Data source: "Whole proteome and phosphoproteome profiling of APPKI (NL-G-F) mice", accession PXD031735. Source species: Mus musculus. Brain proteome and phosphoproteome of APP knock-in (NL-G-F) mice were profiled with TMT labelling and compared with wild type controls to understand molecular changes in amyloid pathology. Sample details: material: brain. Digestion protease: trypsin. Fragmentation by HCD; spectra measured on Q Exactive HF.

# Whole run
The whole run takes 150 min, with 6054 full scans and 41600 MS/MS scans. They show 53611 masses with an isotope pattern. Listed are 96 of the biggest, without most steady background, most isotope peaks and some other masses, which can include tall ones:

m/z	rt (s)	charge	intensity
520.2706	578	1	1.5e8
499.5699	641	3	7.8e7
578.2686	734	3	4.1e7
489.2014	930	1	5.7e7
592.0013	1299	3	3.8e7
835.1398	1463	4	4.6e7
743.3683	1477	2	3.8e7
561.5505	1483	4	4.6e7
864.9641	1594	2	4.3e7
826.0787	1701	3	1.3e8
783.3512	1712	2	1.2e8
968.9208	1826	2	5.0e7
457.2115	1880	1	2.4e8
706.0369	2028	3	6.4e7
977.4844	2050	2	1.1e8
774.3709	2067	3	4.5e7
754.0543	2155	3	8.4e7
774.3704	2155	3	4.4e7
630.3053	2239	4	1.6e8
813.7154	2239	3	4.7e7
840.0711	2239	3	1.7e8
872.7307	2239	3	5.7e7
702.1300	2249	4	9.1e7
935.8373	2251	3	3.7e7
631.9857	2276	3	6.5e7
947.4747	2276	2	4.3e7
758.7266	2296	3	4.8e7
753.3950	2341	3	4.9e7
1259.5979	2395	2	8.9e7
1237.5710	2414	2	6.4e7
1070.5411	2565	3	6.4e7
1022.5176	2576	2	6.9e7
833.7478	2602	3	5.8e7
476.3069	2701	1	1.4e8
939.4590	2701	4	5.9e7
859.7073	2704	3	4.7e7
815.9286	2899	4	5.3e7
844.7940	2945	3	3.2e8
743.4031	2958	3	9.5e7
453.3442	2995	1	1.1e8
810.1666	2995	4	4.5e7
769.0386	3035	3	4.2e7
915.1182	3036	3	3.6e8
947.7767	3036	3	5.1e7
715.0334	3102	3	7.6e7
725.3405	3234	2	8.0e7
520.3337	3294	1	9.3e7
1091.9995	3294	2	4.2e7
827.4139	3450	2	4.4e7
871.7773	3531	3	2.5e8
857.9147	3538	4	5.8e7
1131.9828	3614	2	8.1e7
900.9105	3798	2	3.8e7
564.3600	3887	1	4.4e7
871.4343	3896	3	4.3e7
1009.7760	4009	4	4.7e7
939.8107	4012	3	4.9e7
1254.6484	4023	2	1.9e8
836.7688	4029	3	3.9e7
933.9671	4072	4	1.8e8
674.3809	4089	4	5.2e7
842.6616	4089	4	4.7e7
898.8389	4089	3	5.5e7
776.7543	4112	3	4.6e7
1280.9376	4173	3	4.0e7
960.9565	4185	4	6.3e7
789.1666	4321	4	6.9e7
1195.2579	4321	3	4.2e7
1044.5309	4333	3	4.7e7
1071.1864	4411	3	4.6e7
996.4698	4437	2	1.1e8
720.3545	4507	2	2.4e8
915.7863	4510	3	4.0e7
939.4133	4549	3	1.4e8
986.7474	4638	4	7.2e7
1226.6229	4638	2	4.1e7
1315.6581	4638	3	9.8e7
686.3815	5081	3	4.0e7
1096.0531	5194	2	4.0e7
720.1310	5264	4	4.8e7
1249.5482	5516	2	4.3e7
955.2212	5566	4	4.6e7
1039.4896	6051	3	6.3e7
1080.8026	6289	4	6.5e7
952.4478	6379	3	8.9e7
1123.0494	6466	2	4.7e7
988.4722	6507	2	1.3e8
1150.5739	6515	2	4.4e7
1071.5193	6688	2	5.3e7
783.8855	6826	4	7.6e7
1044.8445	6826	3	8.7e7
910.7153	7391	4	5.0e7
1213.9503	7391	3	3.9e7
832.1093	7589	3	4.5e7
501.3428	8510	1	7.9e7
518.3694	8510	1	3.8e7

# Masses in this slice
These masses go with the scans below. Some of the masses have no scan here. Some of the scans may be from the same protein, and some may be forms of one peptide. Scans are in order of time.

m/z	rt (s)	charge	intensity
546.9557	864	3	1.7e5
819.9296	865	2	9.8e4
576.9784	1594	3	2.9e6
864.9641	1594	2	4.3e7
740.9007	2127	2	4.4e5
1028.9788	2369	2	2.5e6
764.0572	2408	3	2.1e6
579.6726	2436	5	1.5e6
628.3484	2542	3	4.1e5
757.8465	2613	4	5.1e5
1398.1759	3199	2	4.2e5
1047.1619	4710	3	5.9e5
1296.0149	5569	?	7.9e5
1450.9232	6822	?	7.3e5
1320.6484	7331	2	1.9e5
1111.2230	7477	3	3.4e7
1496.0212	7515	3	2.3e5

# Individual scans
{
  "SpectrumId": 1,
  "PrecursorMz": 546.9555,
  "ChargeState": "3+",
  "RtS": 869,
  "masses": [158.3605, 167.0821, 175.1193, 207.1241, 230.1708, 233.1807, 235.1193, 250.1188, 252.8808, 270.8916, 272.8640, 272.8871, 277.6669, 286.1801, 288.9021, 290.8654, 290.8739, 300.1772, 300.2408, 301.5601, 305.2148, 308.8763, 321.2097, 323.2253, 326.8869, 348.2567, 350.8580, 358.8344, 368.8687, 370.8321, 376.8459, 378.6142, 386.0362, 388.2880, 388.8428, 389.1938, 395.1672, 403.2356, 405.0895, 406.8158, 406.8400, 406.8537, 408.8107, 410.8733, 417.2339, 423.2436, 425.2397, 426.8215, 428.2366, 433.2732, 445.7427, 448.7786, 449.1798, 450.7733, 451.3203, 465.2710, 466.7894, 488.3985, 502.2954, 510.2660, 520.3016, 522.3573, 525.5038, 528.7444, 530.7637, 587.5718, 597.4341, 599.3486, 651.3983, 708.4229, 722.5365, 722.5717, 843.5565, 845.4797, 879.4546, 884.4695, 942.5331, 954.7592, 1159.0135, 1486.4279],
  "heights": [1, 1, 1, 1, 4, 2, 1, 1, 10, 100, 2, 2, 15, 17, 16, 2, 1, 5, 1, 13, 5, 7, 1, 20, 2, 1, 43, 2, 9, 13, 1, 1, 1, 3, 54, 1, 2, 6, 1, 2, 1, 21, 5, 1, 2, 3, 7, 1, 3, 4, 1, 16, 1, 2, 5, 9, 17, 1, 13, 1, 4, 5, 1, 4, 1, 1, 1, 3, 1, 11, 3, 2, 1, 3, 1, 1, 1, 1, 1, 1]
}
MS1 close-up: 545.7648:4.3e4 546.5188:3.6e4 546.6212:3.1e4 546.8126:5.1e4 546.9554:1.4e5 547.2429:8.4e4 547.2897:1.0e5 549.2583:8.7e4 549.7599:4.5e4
Possible identities:
- (+304.21)-QS(+79.97)PPHGEAK(+304.21) (good)
Protein: Brefeldin A-inhibited guanine nucleotide-exchange protein 1 (Arfgef1, G3X9K3)
Explained peaks:
b2-98 502.2954
y4 708.4229
y2 522.3573
cleaved tag 305.2148
y1 451.3203
y7^2 520.3016
b1 433.2732
y5 845.4797
y5^2 423.2436
b3-98 599.3486
b5-98^2 417.2339
b7-98^2 510.2660
y3 651.3983
y6 942.5331
b6-98^2 445.7427

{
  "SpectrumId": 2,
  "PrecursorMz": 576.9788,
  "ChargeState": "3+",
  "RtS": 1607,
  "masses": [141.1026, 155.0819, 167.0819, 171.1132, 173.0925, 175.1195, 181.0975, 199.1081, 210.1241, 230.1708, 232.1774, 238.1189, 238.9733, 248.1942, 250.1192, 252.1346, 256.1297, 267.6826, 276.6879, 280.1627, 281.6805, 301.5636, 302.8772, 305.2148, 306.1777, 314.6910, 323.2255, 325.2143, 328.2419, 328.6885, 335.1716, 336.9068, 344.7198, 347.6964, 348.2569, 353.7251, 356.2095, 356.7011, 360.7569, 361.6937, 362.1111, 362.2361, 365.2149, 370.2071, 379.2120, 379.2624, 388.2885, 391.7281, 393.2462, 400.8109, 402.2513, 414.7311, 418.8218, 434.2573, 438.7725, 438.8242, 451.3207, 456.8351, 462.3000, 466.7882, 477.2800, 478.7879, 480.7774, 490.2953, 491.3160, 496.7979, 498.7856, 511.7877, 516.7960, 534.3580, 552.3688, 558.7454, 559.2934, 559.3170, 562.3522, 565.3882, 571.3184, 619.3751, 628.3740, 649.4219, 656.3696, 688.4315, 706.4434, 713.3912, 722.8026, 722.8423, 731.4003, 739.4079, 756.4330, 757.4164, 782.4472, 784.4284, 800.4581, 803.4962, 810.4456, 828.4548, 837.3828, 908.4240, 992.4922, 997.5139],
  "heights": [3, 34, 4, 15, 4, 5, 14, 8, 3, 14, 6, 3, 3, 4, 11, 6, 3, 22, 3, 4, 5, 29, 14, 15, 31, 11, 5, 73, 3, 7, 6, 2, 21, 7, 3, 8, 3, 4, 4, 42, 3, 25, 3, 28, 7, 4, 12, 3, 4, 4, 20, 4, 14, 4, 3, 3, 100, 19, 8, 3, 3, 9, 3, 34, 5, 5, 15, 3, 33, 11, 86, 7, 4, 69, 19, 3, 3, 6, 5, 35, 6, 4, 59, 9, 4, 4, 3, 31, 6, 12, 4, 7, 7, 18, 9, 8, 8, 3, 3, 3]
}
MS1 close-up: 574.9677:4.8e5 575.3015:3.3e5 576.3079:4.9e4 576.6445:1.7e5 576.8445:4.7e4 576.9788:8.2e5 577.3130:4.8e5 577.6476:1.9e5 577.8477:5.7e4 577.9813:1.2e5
Possible identities:
- (+304.21)-GQS(+79.97)PTAPGPTK(+304.21) (firm)
Protein: Microtubule-associated protein 6 (Map6, Q7TSJ2)
Explained peaks:
y1 451.3207
y2 552.3688
y3^2 325.2143
b3-98 559.3170
y4 706.4434
y3 649.4219
int PG 155.0819
b2 490.2953
b1 362.2361
y2-18^2 267.6826
y4-18^2 344.7198
y5^2 402.2513
y5 803.4962
cleaved tag 305.2148
int PT-28 171.1132
int PT-18 181.0975
b5-98 757.4164
y2-18 534.3580
b6-98 828.4548
int PT 199.1081
y4^2 353.7251
b5-18 837.3828
a2 462.3000
int PGP 252.1346
b4-98 656.3696
y4-18 688.4315
int TA 173.0925
y5-18^2 393.2462
y2^2 276.6879
int GPT 256.1297
b6-18 908.4240
int GPT-18 238.1189

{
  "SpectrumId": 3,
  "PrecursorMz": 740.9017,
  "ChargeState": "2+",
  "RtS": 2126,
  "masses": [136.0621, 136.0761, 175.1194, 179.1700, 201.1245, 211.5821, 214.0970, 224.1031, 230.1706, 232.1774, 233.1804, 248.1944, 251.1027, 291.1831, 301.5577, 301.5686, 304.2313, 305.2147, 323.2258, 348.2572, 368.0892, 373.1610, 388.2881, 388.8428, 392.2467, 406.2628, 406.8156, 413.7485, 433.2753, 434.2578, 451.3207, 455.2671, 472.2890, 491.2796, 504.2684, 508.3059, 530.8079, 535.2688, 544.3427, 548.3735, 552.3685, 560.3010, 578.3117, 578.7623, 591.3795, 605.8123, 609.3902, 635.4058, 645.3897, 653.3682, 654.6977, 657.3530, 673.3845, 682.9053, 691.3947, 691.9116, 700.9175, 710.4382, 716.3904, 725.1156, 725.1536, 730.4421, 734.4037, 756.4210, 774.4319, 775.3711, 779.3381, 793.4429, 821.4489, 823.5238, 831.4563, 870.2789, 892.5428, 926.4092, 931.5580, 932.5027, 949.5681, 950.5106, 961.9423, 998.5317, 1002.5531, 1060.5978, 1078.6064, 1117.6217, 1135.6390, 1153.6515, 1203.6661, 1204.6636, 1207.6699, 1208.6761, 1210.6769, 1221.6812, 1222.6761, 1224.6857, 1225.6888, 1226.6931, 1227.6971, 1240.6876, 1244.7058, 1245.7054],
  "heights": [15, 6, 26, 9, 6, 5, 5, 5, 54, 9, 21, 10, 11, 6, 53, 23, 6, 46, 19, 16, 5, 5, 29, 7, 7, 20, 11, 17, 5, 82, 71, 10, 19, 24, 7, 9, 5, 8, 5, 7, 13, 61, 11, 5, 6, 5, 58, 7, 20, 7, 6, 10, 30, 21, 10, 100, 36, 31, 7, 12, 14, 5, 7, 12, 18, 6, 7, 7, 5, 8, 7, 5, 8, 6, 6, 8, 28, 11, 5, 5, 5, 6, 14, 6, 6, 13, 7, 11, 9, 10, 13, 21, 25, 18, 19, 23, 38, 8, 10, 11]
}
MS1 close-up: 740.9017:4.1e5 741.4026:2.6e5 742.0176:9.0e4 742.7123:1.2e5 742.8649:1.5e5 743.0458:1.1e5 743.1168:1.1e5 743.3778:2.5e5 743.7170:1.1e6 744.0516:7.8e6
Possible identities:
- (+304.21)-EGS(+79.97)LTGTK(+304.21) (good)
- (+304.21)-EGSLT(+79.97)GTK(+304.21) (speculative)
The peaks do not settle the modification site.
Protein: Brefeldin A-inhibited guanine nucleotide-exchange protein 1 (Arfgef1, G3X9K3)
Explained peaks (first sequence):
prec-98^2 691.9116
b1 434.2578
y1 451.3207
b3-98 560.3010
y3 609.3902
cleaved tag 305.2147
y4 710.4382
b4-98 673.3845
y7-98 949.5681
b2 491.2796
a1 406.2628
b5-98 774.4319
y2 552.3685
y5 823.5238
y6-98 892.5428
b7-98 932.5027
b6-98 831.4563
y3-18 591.3795

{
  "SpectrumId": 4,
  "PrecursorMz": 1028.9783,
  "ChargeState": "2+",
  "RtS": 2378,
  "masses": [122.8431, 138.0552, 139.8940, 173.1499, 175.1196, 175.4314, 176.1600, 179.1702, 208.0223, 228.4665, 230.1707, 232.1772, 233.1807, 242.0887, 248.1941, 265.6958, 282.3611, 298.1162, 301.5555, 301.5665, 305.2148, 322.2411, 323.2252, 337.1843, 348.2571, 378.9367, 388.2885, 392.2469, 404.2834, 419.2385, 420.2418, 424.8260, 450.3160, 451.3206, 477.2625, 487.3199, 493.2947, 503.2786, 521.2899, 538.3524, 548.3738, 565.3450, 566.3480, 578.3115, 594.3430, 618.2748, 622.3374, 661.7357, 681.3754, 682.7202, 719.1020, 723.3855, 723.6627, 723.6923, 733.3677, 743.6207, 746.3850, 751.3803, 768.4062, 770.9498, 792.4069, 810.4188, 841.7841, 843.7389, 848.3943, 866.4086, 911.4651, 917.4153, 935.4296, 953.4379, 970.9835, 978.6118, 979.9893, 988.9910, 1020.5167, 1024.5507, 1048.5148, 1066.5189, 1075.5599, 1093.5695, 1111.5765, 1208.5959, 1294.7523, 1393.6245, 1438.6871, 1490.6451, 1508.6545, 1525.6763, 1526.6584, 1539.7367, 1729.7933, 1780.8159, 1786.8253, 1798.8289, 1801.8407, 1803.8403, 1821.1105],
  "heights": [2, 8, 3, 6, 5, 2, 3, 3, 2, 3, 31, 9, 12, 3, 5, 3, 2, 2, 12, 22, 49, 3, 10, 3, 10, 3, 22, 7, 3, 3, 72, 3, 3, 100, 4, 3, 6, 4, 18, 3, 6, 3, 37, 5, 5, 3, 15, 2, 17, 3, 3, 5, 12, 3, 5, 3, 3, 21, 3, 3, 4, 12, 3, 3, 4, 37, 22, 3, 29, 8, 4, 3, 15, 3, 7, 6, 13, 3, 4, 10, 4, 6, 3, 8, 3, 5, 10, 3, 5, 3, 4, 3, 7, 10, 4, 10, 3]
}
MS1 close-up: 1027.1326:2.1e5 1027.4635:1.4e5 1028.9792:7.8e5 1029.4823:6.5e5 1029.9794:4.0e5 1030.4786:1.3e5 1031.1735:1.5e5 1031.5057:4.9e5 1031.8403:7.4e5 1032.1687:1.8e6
Possible identities:
- (+304.21)-DTTEDS(+79.97)ITEDDK(+304.21) (firm)
Protein: Overexpressed in colon carcinoma 1 protein homolog (P0C913)
Explained peaks:
y1 451.3206
b1 420.2418
cleaved tag 305.2148
y2 566.3480
b5 866.4086
b6-98 935.4296
y5 911.4651
b4 751.3803
b2 521.2899
y3 681.3754
prec-98^2 979.9893
b3 622.3374
b7-98 1048.5148
y4 810.4188
y7-98 1093.5695
b11-98 1508.6545
b10-98 1393.6245
a1 392.2469
a2 493.2947
y8-98 1208.5959
y6 1024.5507
a4 723.3855
b4-18 733.3677
a3 594.3430
y4-18 792.4069
b2-18 503.2786
b5-18 848.3943
y10-98 1438.6871
y11-98 1539.7367

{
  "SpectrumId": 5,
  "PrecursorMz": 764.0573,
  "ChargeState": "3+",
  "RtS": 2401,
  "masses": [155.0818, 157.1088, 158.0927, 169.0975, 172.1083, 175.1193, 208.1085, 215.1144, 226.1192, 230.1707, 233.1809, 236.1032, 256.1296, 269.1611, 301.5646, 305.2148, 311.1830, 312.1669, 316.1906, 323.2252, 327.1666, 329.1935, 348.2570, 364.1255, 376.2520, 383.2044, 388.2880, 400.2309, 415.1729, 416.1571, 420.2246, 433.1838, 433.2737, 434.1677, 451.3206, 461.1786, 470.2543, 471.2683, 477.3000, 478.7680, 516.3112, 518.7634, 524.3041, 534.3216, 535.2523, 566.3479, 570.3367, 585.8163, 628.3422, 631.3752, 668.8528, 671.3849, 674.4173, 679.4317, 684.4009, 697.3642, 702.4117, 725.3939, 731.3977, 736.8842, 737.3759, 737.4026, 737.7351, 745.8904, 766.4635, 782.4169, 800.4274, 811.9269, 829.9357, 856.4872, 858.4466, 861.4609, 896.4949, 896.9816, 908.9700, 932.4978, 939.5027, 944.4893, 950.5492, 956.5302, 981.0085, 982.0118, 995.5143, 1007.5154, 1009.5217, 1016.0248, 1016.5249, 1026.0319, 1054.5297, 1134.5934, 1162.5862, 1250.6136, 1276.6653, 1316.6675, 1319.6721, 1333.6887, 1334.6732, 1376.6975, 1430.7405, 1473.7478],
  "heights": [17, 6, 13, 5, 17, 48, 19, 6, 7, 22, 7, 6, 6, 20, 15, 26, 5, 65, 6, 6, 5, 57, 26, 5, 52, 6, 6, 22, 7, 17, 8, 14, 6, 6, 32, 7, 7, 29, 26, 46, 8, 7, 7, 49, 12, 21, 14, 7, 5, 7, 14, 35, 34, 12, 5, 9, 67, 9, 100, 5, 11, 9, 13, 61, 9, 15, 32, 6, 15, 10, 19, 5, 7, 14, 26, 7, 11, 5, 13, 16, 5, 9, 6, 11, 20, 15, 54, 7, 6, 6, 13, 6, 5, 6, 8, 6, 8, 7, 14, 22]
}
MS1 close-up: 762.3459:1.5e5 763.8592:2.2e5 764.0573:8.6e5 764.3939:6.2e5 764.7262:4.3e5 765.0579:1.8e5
Possible identities:
- (+304.21)-ATGPAPGPS(+79.97)VDRETVAAPGR (firm)
Protein: Microtubule-associated protein 6 (Map6, Q7TSJ2)
Explained peaks:
prec-98^3 731.3977
b5 702.4117
y3-17 312.1669
y15-98^2 745.8904
y3 329.1935
b1 376.2520
b3 534.3216
y1 175.1193
y9^2 478.7680
y7 671.3849
a5 674.4173
y8 800.4274
y5 471.2683
b2 477.3000
cleaved tag 305.2148
a1 348.2570
y19-98^2 908.9700
y4 400.2309
y18-98^2 858.4466
int GP 155.0818
y9 956.5302
y17-98^2 829.9357
y8-18 782.4169
y6 570.3367
y13-98^2 668.8528
b16-98^2 896.9816
y1-17 158.0927
y9-17 939.5027
b7 856.4872
y14-98^2 697.3642
int PAPGP 420.2246
b3-18 516.3112
y11^2 585.8163
y9-17^2 470.2543
b17-98^2 932.4978
b4 631.3752
int GPA 226.1192
y4-17 383.2044
int TGP 256.1296
y1-18 157.1088
y10-17 1054.5297
y2-17 215.1144
b14-98^2 811.9269
b15-98^2 861.4609
y3-18 311.1830
int PS(+79.97)V 364.1255
b5-18 684.4009
int PA 169.0975
int TGPA 327.1666

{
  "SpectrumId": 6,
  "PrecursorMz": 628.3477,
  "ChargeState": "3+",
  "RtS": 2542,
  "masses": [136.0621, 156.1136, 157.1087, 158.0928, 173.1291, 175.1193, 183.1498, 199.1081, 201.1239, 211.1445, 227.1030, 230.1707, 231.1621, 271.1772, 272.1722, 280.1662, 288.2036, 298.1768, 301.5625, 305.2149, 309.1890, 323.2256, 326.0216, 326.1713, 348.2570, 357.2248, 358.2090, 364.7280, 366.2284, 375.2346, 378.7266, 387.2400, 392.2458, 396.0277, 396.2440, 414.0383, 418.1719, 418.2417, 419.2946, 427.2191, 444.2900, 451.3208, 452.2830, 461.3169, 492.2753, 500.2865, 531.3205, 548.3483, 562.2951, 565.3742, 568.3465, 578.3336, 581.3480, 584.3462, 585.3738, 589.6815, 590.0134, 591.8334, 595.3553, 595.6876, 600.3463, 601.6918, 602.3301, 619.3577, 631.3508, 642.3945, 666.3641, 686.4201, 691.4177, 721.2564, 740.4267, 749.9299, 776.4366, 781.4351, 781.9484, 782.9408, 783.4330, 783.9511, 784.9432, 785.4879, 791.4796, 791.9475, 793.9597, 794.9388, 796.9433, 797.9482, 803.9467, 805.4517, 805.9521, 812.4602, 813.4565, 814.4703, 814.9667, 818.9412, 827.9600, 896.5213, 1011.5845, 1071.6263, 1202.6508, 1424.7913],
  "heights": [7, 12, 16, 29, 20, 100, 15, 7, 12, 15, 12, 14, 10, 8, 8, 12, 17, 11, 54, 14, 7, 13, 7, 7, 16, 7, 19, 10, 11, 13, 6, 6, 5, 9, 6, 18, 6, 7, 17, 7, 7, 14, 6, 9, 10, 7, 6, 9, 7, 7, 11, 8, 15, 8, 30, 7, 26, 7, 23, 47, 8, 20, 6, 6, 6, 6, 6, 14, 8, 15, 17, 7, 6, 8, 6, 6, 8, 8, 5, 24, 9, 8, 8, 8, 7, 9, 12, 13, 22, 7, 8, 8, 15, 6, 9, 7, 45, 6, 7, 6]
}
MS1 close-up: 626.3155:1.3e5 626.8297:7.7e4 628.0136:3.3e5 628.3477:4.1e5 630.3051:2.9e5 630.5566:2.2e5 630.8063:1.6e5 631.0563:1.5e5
Possible identities:
- (+304.21)-RSS(+79.97)RPEVTPISLR picked at isotope +1 (good)
Protein: GAS2-like protein 1 (Gas2l1, Q8JZP9)
Explained peaks:
y1 175.1193
prec-98^3 iso1 595.6876
y9 1011.5845
y5 585.3738
y1-17 158.0928
y7 785.4879
prec-98^3 595.3553
y3-17 358.2090
y2 288.2036
y1-18 157.1087
cleaved tag 305.2149
y6 686.4201
y3 375.2346
int VTP-18 280.1662
int VTP 298.1768
y5-17 568.3465
b1^2 231.1621
b2 548.3483
b1 461.3169
b8-98^2 600.3463
y10^2 584.3462
y2-17 271.1772
int PEV 326.1713
y8-18 896.5213
b3-98^2 309.1890
b4-18^2 427.2191
b6-98^2 500.2865
y3-18 357.2248
b2-17 531.3205
b4-98^2 387.2400

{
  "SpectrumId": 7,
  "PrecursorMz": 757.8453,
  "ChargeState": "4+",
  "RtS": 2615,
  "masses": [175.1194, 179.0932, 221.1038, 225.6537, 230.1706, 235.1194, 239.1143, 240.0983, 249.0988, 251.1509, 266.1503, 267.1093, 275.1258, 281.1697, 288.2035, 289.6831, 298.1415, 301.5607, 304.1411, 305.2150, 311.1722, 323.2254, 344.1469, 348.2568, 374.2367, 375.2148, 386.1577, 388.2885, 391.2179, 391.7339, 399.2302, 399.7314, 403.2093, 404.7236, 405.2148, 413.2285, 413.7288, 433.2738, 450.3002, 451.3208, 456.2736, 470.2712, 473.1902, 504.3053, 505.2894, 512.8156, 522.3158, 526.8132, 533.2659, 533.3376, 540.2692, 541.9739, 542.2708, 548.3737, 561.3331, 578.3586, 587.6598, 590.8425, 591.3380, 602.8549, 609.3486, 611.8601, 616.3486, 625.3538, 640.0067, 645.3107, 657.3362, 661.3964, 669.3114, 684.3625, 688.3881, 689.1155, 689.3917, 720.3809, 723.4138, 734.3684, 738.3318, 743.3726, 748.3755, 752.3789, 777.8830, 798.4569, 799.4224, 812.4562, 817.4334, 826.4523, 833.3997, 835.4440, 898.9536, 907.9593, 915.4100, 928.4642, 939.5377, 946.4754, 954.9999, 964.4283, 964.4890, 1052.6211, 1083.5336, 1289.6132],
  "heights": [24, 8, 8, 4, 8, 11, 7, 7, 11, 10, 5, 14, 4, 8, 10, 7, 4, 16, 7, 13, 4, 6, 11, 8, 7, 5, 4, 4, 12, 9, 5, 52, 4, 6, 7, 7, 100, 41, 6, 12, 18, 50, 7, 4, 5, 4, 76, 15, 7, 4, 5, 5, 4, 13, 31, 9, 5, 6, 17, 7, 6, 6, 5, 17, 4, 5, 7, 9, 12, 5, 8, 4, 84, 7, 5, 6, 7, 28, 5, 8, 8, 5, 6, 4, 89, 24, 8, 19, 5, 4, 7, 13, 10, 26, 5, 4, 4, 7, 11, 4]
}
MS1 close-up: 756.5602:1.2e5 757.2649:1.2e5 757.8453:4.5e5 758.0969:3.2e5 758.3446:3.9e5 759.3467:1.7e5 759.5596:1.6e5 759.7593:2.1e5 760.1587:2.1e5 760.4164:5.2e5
Possible identities: unassigned

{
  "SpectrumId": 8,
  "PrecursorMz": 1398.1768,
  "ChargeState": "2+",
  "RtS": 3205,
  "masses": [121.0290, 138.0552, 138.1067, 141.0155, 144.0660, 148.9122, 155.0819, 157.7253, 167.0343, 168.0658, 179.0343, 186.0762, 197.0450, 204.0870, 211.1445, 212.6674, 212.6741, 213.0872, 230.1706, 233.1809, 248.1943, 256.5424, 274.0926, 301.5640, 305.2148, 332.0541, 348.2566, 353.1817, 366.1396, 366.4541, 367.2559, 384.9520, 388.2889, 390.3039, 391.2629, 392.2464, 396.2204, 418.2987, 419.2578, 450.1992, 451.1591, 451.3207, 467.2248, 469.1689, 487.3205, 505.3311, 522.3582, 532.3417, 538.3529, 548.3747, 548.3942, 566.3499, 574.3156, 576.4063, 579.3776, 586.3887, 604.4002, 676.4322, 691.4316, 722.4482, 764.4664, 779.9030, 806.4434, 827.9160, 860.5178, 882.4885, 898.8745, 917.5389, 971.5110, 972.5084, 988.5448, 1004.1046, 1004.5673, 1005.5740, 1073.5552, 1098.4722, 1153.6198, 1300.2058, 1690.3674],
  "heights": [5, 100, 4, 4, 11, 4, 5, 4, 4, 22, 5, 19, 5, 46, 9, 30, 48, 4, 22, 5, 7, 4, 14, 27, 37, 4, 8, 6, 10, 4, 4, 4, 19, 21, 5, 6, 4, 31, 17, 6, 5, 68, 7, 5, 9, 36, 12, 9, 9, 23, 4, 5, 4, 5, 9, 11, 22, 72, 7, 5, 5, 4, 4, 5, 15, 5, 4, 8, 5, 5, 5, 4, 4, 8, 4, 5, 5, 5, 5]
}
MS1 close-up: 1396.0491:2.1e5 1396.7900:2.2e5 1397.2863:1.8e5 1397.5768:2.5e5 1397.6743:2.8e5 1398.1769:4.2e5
Possible identities:
- (+304.21)-LSVSSNDTQES(+79.97)GNSSGPSPGAK(+304.21) picked at isotope +1 (speculative)
- (+304.21)-LSVSSNDTQESGNS(+79.97)SGPSPGAK(+304.21) picked at isotope +1 (speculative)
- (+304.21)-LSVSS(+79.97)NDTQESGNSSGPSPGAK(+304.21) picked at isotope +1 (speculative)
- (+304.21)-LSVSSNDT(+79.97)QESGNSSGPSPGAK(+304.21) picked at isotope +1 (speculative)
The peaks do not settle the modification site.
Protein: Brefeldin A-inhibited guanine nucleotide-exchange protein 1 (Arfgef1, G3X9K3)
Explained peaks (first sequence):
y4 676.4322
y1 451.3207
cleaved tag 305.2148
b2 505.3311
b1 418.2987
b3 604.4002
a1 390.3039
y6 860.5178
y2 522.3582
b3-18 586.3887
b2-18 487.3205
y3 579.3776
y7 917.5389
y8 iso1 1005.5740
b4 691.4316
a3 576.4063
y8 1004.5673

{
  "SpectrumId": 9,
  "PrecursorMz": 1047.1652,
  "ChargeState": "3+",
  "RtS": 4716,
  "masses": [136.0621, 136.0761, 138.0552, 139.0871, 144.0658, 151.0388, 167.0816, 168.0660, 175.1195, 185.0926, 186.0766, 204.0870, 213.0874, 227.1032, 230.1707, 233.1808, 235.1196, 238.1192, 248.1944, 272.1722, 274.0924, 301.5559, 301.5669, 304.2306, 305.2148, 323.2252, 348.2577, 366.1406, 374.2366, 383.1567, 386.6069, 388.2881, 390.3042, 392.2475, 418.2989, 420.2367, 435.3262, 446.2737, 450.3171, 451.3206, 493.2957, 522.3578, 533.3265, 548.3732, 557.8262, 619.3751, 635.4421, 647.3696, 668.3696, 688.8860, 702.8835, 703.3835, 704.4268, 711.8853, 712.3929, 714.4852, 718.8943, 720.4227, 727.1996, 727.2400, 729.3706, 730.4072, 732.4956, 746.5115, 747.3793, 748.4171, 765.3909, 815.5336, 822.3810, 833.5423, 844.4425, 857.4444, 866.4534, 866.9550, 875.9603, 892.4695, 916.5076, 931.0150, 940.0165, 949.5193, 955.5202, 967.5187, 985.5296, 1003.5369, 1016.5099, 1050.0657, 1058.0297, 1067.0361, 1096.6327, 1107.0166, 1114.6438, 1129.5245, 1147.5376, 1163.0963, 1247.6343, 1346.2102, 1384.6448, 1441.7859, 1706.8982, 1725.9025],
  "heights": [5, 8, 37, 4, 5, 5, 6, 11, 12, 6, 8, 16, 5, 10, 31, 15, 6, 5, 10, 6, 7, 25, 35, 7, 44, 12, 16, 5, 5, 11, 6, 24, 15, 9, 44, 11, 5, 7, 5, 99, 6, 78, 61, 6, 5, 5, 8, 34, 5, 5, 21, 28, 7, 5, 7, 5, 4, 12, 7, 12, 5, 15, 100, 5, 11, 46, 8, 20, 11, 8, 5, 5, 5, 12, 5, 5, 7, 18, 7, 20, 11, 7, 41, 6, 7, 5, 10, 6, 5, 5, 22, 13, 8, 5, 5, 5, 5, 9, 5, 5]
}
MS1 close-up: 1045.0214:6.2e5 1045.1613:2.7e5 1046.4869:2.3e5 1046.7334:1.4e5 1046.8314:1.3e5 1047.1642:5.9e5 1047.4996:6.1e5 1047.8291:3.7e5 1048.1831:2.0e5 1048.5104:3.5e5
Possible identities:
- (+304.21)-LDNTPAS(+79.97)PPRS(+79.97)PTEPS(+79.97)DTPIAK(+304.21) (tentative)
- (+304.21)-LDNTPAS(+79.97)PPRS(+79.97)PTEPSDT(+79.97)PIAK(+304.21) (speculative)
- (+304.21)-LDNTPAS(+79.97)PPRSPT(+79.97)EPS(+79.97)DTPIAK(+304.21) (speculative)
- (+304.21)-LDNTPAS(+79.97)PPRSPT(+79.97)EPSDT(+79.97)PIAK(+304.21) (speculative)
The peaks do not settle the modification site.
Protein: Transforming acidic coiled-coil-containing protein 2 (Tacc2, Q9JJG0)
Explained peaks (first sequence):
y4 732.4956
y1 451.3206
y2 522.3578
b2 533.3265
b4 748.4171
b1 418.2989
cleaved tag 305.2148
b7-98 985.5296
b3 647.3696
y8-98 1114.6438
y5-18 815.5336
b4-18 730.4072
a1 390.3042
a4 720.4227
int EP 227.1032
y11-98 1441.7859
y18-98^2 1147.5376
y5 833.5423
y3 635.4421
b6 916.5076
a3 619.3751
y8-98^2 557.8262
b10-98^2 668.3696
y4-18 714.4852

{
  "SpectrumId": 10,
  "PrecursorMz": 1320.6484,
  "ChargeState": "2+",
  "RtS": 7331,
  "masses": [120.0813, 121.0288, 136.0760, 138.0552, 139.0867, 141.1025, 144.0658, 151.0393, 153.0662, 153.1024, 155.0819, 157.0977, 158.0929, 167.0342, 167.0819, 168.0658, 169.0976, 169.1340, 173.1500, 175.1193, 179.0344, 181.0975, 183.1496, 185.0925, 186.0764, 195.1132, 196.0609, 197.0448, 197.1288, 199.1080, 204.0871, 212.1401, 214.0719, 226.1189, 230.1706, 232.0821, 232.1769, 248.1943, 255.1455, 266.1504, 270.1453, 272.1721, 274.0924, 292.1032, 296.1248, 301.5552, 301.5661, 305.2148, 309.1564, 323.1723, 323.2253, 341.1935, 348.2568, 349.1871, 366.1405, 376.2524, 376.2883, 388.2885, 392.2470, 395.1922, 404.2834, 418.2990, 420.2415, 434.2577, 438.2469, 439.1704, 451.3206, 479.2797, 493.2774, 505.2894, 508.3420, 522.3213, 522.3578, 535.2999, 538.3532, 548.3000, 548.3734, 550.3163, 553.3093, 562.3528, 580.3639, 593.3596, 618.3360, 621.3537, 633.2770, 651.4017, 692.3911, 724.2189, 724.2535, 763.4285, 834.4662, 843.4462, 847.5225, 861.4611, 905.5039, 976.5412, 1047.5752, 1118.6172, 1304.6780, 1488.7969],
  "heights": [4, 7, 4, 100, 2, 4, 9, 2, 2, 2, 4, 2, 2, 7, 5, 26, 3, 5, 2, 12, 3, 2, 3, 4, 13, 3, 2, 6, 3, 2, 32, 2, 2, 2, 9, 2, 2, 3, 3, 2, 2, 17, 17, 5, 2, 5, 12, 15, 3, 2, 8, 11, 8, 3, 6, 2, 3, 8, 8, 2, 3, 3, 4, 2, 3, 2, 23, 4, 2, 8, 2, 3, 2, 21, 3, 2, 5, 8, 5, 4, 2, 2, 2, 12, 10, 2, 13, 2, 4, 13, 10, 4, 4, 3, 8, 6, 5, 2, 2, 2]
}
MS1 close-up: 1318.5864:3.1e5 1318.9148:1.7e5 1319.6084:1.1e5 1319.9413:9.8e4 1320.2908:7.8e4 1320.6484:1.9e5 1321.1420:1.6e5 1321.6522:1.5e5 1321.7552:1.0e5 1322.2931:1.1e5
Possible identities:
- (+304.21)-SSAAAAAAAAAEGALLPQT(+79.97)PPS(+79.97)PR (firm)
Protein: Ras-specific guanine nucleotide-releasing factor RalGPS2 (Ralgps2, Q9ERD6)
Explained peaks:
y5-98 535.2999
y2 272.1721
cleaved tag 305.2148
b6 763.4285
b5 692.3911
y1 175.1193
b4 621.3537
y3-98 341.1935
b7 834.4662
y5 633.2770
b8 905.5039
b3 550.3163
b1 392.2470
b9 976.5412
b10 1047.5752
b2 479.2797
a3 522.3213
y4-98 438.2469
y2-17 255.1455
y1-17 158.0929
b15 1488.7969
b11 1118.6172
y3 439.1704
b13 1304.6780
a4 593.3596

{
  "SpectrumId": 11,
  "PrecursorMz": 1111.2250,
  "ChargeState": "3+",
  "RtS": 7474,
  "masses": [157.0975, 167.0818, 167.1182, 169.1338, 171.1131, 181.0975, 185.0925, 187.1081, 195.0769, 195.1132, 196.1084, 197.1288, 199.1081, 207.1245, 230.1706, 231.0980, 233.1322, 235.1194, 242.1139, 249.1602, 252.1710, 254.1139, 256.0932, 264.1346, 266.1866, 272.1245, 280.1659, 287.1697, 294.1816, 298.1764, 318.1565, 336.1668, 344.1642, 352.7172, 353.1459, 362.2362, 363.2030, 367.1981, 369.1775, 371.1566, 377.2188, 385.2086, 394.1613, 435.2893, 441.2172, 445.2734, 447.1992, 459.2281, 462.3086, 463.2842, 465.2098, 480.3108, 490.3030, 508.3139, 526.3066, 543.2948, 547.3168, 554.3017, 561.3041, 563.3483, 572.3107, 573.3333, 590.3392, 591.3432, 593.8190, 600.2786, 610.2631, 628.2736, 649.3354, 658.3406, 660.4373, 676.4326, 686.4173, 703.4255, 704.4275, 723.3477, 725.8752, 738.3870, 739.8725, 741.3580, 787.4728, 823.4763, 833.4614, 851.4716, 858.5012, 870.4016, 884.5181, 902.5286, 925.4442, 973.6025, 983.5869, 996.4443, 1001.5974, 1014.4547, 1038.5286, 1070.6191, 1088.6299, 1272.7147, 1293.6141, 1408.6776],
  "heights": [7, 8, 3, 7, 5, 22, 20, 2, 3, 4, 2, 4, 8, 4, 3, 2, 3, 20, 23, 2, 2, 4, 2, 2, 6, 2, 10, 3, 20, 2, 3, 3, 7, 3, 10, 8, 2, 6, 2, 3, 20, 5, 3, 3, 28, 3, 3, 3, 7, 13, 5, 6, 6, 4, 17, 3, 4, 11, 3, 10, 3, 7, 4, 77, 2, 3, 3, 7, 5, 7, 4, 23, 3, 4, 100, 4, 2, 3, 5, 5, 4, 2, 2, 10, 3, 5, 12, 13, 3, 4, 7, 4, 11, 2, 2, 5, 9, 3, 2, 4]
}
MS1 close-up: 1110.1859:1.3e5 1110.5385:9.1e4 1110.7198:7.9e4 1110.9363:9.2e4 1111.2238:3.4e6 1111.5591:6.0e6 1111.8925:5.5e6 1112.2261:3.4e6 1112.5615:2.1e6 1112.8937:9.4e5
Possible identities:
- (+304.21)-GTQLPTVSPSPPVM(+15.99)IPTVPHTEYIEGS(+79.97)P (fair)
Protein: Microtubule-associated protein 6 (Map6, Q7TSJ2), if the peptide is right
Explained peaks:
b4 704.4275
b3 591.3432
int PPVM(+15.99) 441.2172
y3-98 242.1139
a4 676.4326
int PT-18 181.0975
int PH 235.1194
y2-98 185.0925
int PPV 294.1816
b2 463.2842
b6 902.5286
b6-18 884.5181
int PPVM(+15.99)I 554.3017
b7 1001.5974
int PTV-18 280.1659
a3 563.3483
b8 1088.6299
int PT 199.1081
b1 362.2362
b3-18 573.3333
int PVM(+15.99) 344.1642
b7-18 983.5869
int PV-28 169.1338
int PHTEY 628.2736
int PHTEYI 741.3580
b8-18 1070.6191
int PHTE 465.2098
int PT-28 171.1131
int PTVS 385.2086
a7 973.6025
int PV 197.1288
y13-98 1408.6776
int PH-28 207.1245
int PP 195.1132
int SPS-18 254.1139
b4-18 686.4173
int PHT 336.1668
y4-98 371.1566
b2-18 445.2734
a2 435.2893
b10 1272.7147
int TEY 394.1613
int PHT-18 318.1565
int M(+15.99)IPT 459.2281
int PP-28 167.1182
int VS 187.1081
int PTV 298.1764
y9-98 1014.4547
int SPSP 369.1775
int SPS 272.1245
int TE 231.0980

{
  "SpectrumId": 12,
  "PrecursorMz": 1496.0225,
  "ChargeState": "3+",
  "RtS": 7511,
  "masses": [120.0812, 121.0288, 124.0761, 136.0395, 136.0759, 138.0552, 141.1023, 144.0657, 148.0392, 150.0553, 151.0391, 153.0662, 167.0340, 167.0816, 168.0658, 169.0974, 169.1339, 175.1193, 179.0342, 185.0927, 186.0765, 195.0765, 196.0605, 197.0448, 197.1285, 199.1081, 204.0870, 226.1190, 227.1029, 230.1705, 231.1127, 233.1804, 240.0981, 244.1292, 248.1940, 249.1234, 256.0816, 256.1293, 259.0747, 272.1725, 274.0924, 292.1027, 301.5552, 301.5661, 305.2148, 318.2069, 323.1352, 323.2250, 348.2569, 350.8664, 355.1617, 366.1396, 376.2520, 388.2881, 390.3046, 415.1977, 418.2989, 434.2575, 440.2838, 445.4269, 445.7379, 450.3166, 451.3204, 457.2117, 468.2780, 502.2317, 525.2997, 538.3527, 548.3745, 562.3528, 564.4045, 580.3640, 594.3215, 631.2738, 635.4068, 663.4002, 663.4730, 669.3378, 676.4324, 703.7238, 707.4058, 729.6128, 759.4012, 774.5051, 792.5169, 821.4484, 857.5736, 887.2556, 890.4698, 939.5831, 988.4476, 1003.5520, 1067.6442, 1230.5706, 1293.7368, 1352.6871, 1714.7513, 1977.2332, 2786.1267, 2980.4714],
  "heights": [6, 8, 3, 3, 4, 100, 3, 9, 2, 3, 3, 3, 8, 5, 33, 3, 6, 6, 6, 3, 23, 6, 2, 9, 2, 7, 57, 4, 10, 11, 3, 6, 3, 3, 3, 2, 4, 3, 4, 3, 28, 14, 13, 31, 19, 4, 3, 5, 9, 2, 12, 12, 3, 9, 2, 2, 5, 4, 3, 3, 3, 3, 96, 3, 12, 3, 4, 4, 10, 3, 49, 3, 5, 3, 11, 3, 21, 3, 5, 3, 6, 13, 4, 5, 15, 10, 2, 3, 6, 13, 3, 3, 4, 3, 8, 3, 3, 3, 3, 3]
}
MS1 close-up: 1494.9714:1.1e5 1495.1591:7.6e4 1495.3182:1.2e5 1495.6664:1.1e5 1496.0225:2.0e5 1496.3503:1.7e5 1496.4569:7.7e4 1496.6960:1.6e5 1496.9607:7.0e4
Possible identities:
- (+304.21)-YGS(+79.97)LNS(+79.97)LESTSSSGIGSYSTQM(+15.99)SGTDNPEQFEVLK(+304.21) picked at isotope +1 (tentative)
- (+304.21)-YGS(+79.97)LNSLESTSSSGIGSYSTQM(+15.99)SGT(+79.97)DNPEQFEVLK(+304.21) picked at isotope +1 (speculative)
- (+304.21)-YGS(+79.97)LNSLESTSSSGIGSYSTQM(+15.99)S(+79.97)GTDNPEQFEVLK(+304.21) picked at isotope +1 (speculative)
- (+304.21)-YGS(+79.97)LNSLES(+79.97)TSSSGIGSYSTQM(+15.99)SGTDNPEQFEVLK(+304.21) picked at isotope +1 (speculative)
The peaks do not settle the modification site.
Protein: Brefeldin A-inhibited guanine nucleotide-exchange protein 1 (Arfgef1, G3X9K3), if the peptide is right
Explained peaks (first sequence):
y1 451.3204
y2 564.4045
y3 663.4730
cleaved tag 305.2148
y4 792.5169
y5 939.5831
b1 468.2780
int PEQ 355.1617
b5-98 821.4484
y8 1293.7368
b4-98 707.4058
imm(F) 120.0812
y4-18 774.5051
b3-98 594.3215
y6 1067.6442
imm(Y) 136.0759
b2 525.2997
b6-98 988.4476
int PEQFE 631.2738
b8-98 1230.5706
int PEQF 502.2317
a1 440.2838

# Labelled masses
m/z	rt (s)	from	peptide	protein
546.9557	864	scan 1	(+304.21)-QS(+79.97)PPHGEAK(+304.21)	Arfgef1
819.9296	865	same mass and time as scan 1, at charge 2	(+304.21)-QS(+79.97)PPHGEAK(+304.21)	Arfgef1
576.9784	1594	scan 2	(+304.21)-GQS(+79.97)PTAPGPTK(+304.21)	Map6
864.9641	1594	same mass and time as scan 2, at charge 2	(+304.21)-GQS(+79.97)PTAPGPTK(+304.21)	Map6
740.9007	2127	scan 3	(+304.21)-EGS(+79.97)LTGTK(+304.21) (site uncertain)	Arfgef1
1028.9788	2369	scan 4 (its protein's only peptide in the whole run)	(+304.21)-DTTEDS(+79.97)ITEDDK(+304.21)	Overexpressed in colon carcinoma 1 protein homolog (P0C913) (rests on one peptide)
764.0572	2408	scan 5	(+304.21)-ATGPAPGPS(+79.97)VDRETVAAPGR	Map6
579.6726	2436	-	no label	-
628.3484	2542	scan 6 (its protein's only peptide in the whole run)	(+304.21)-RSS(+79.97)RPEVTPISLR picked at isotope +1	Gas2l1 (rests on one peptide)
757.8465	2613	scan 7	no label	-
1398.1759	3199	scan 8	(+304.21)-LSVSSNDTQES(+79.97)GNSSGPSPGAK(+304.21) picked at isotope +1 (site uncertain)	Arfgef1
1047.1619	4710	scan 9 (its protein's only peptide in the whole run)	(+304.21)-LDNTPAS(+79.97)PPRS(+79.97)PTEPS(+79.97)DTPIAK(+304.21) (site uncertain)	Tacc2 (rests on one peptide)
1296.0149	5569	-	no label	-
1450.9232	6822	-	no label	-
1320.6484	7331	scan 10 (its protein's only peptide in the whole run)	(+304.21)-SSAAAAAAAAAEGALLPQT(+79.97)PPS(+79.97)PR	Ralgps2 (rests on one peptide)
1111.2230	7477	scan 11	(+304.21)-GTQLPTVSPSPPVM(+15.99)IPTVPHTEYIEGS(+79.97)P (uncertain)	Map6, if the peptide is right
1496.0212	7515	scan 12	(+304.21)-YGS(+79.97)LNS(+79.97)LESTSSSGIGSYSTQM(+15.99)SGTDNPEQFEVLK(+304.21) picked at isotope +1 (only a guess)	Arfgef1, if the peptide is right

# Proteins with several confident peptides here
- Scans 1, 3 and 8: 3 peptides of Brefeldin A-inhibited guanine nucleotide-exchange protein 1 (Arfgef1, G3X9K3). These scans cover residues 51-59, 390-411 and 1074-1081 of its 1846 residues. Scan 12 may belong here too.
- Scans 2 and 5: 2 peptides of Microtubule-associated protein 6 (Map6, Q7TSJ2). These scans cover residues 78-97 and 630-640 of its 906 residues. Scan 11 may belong here too.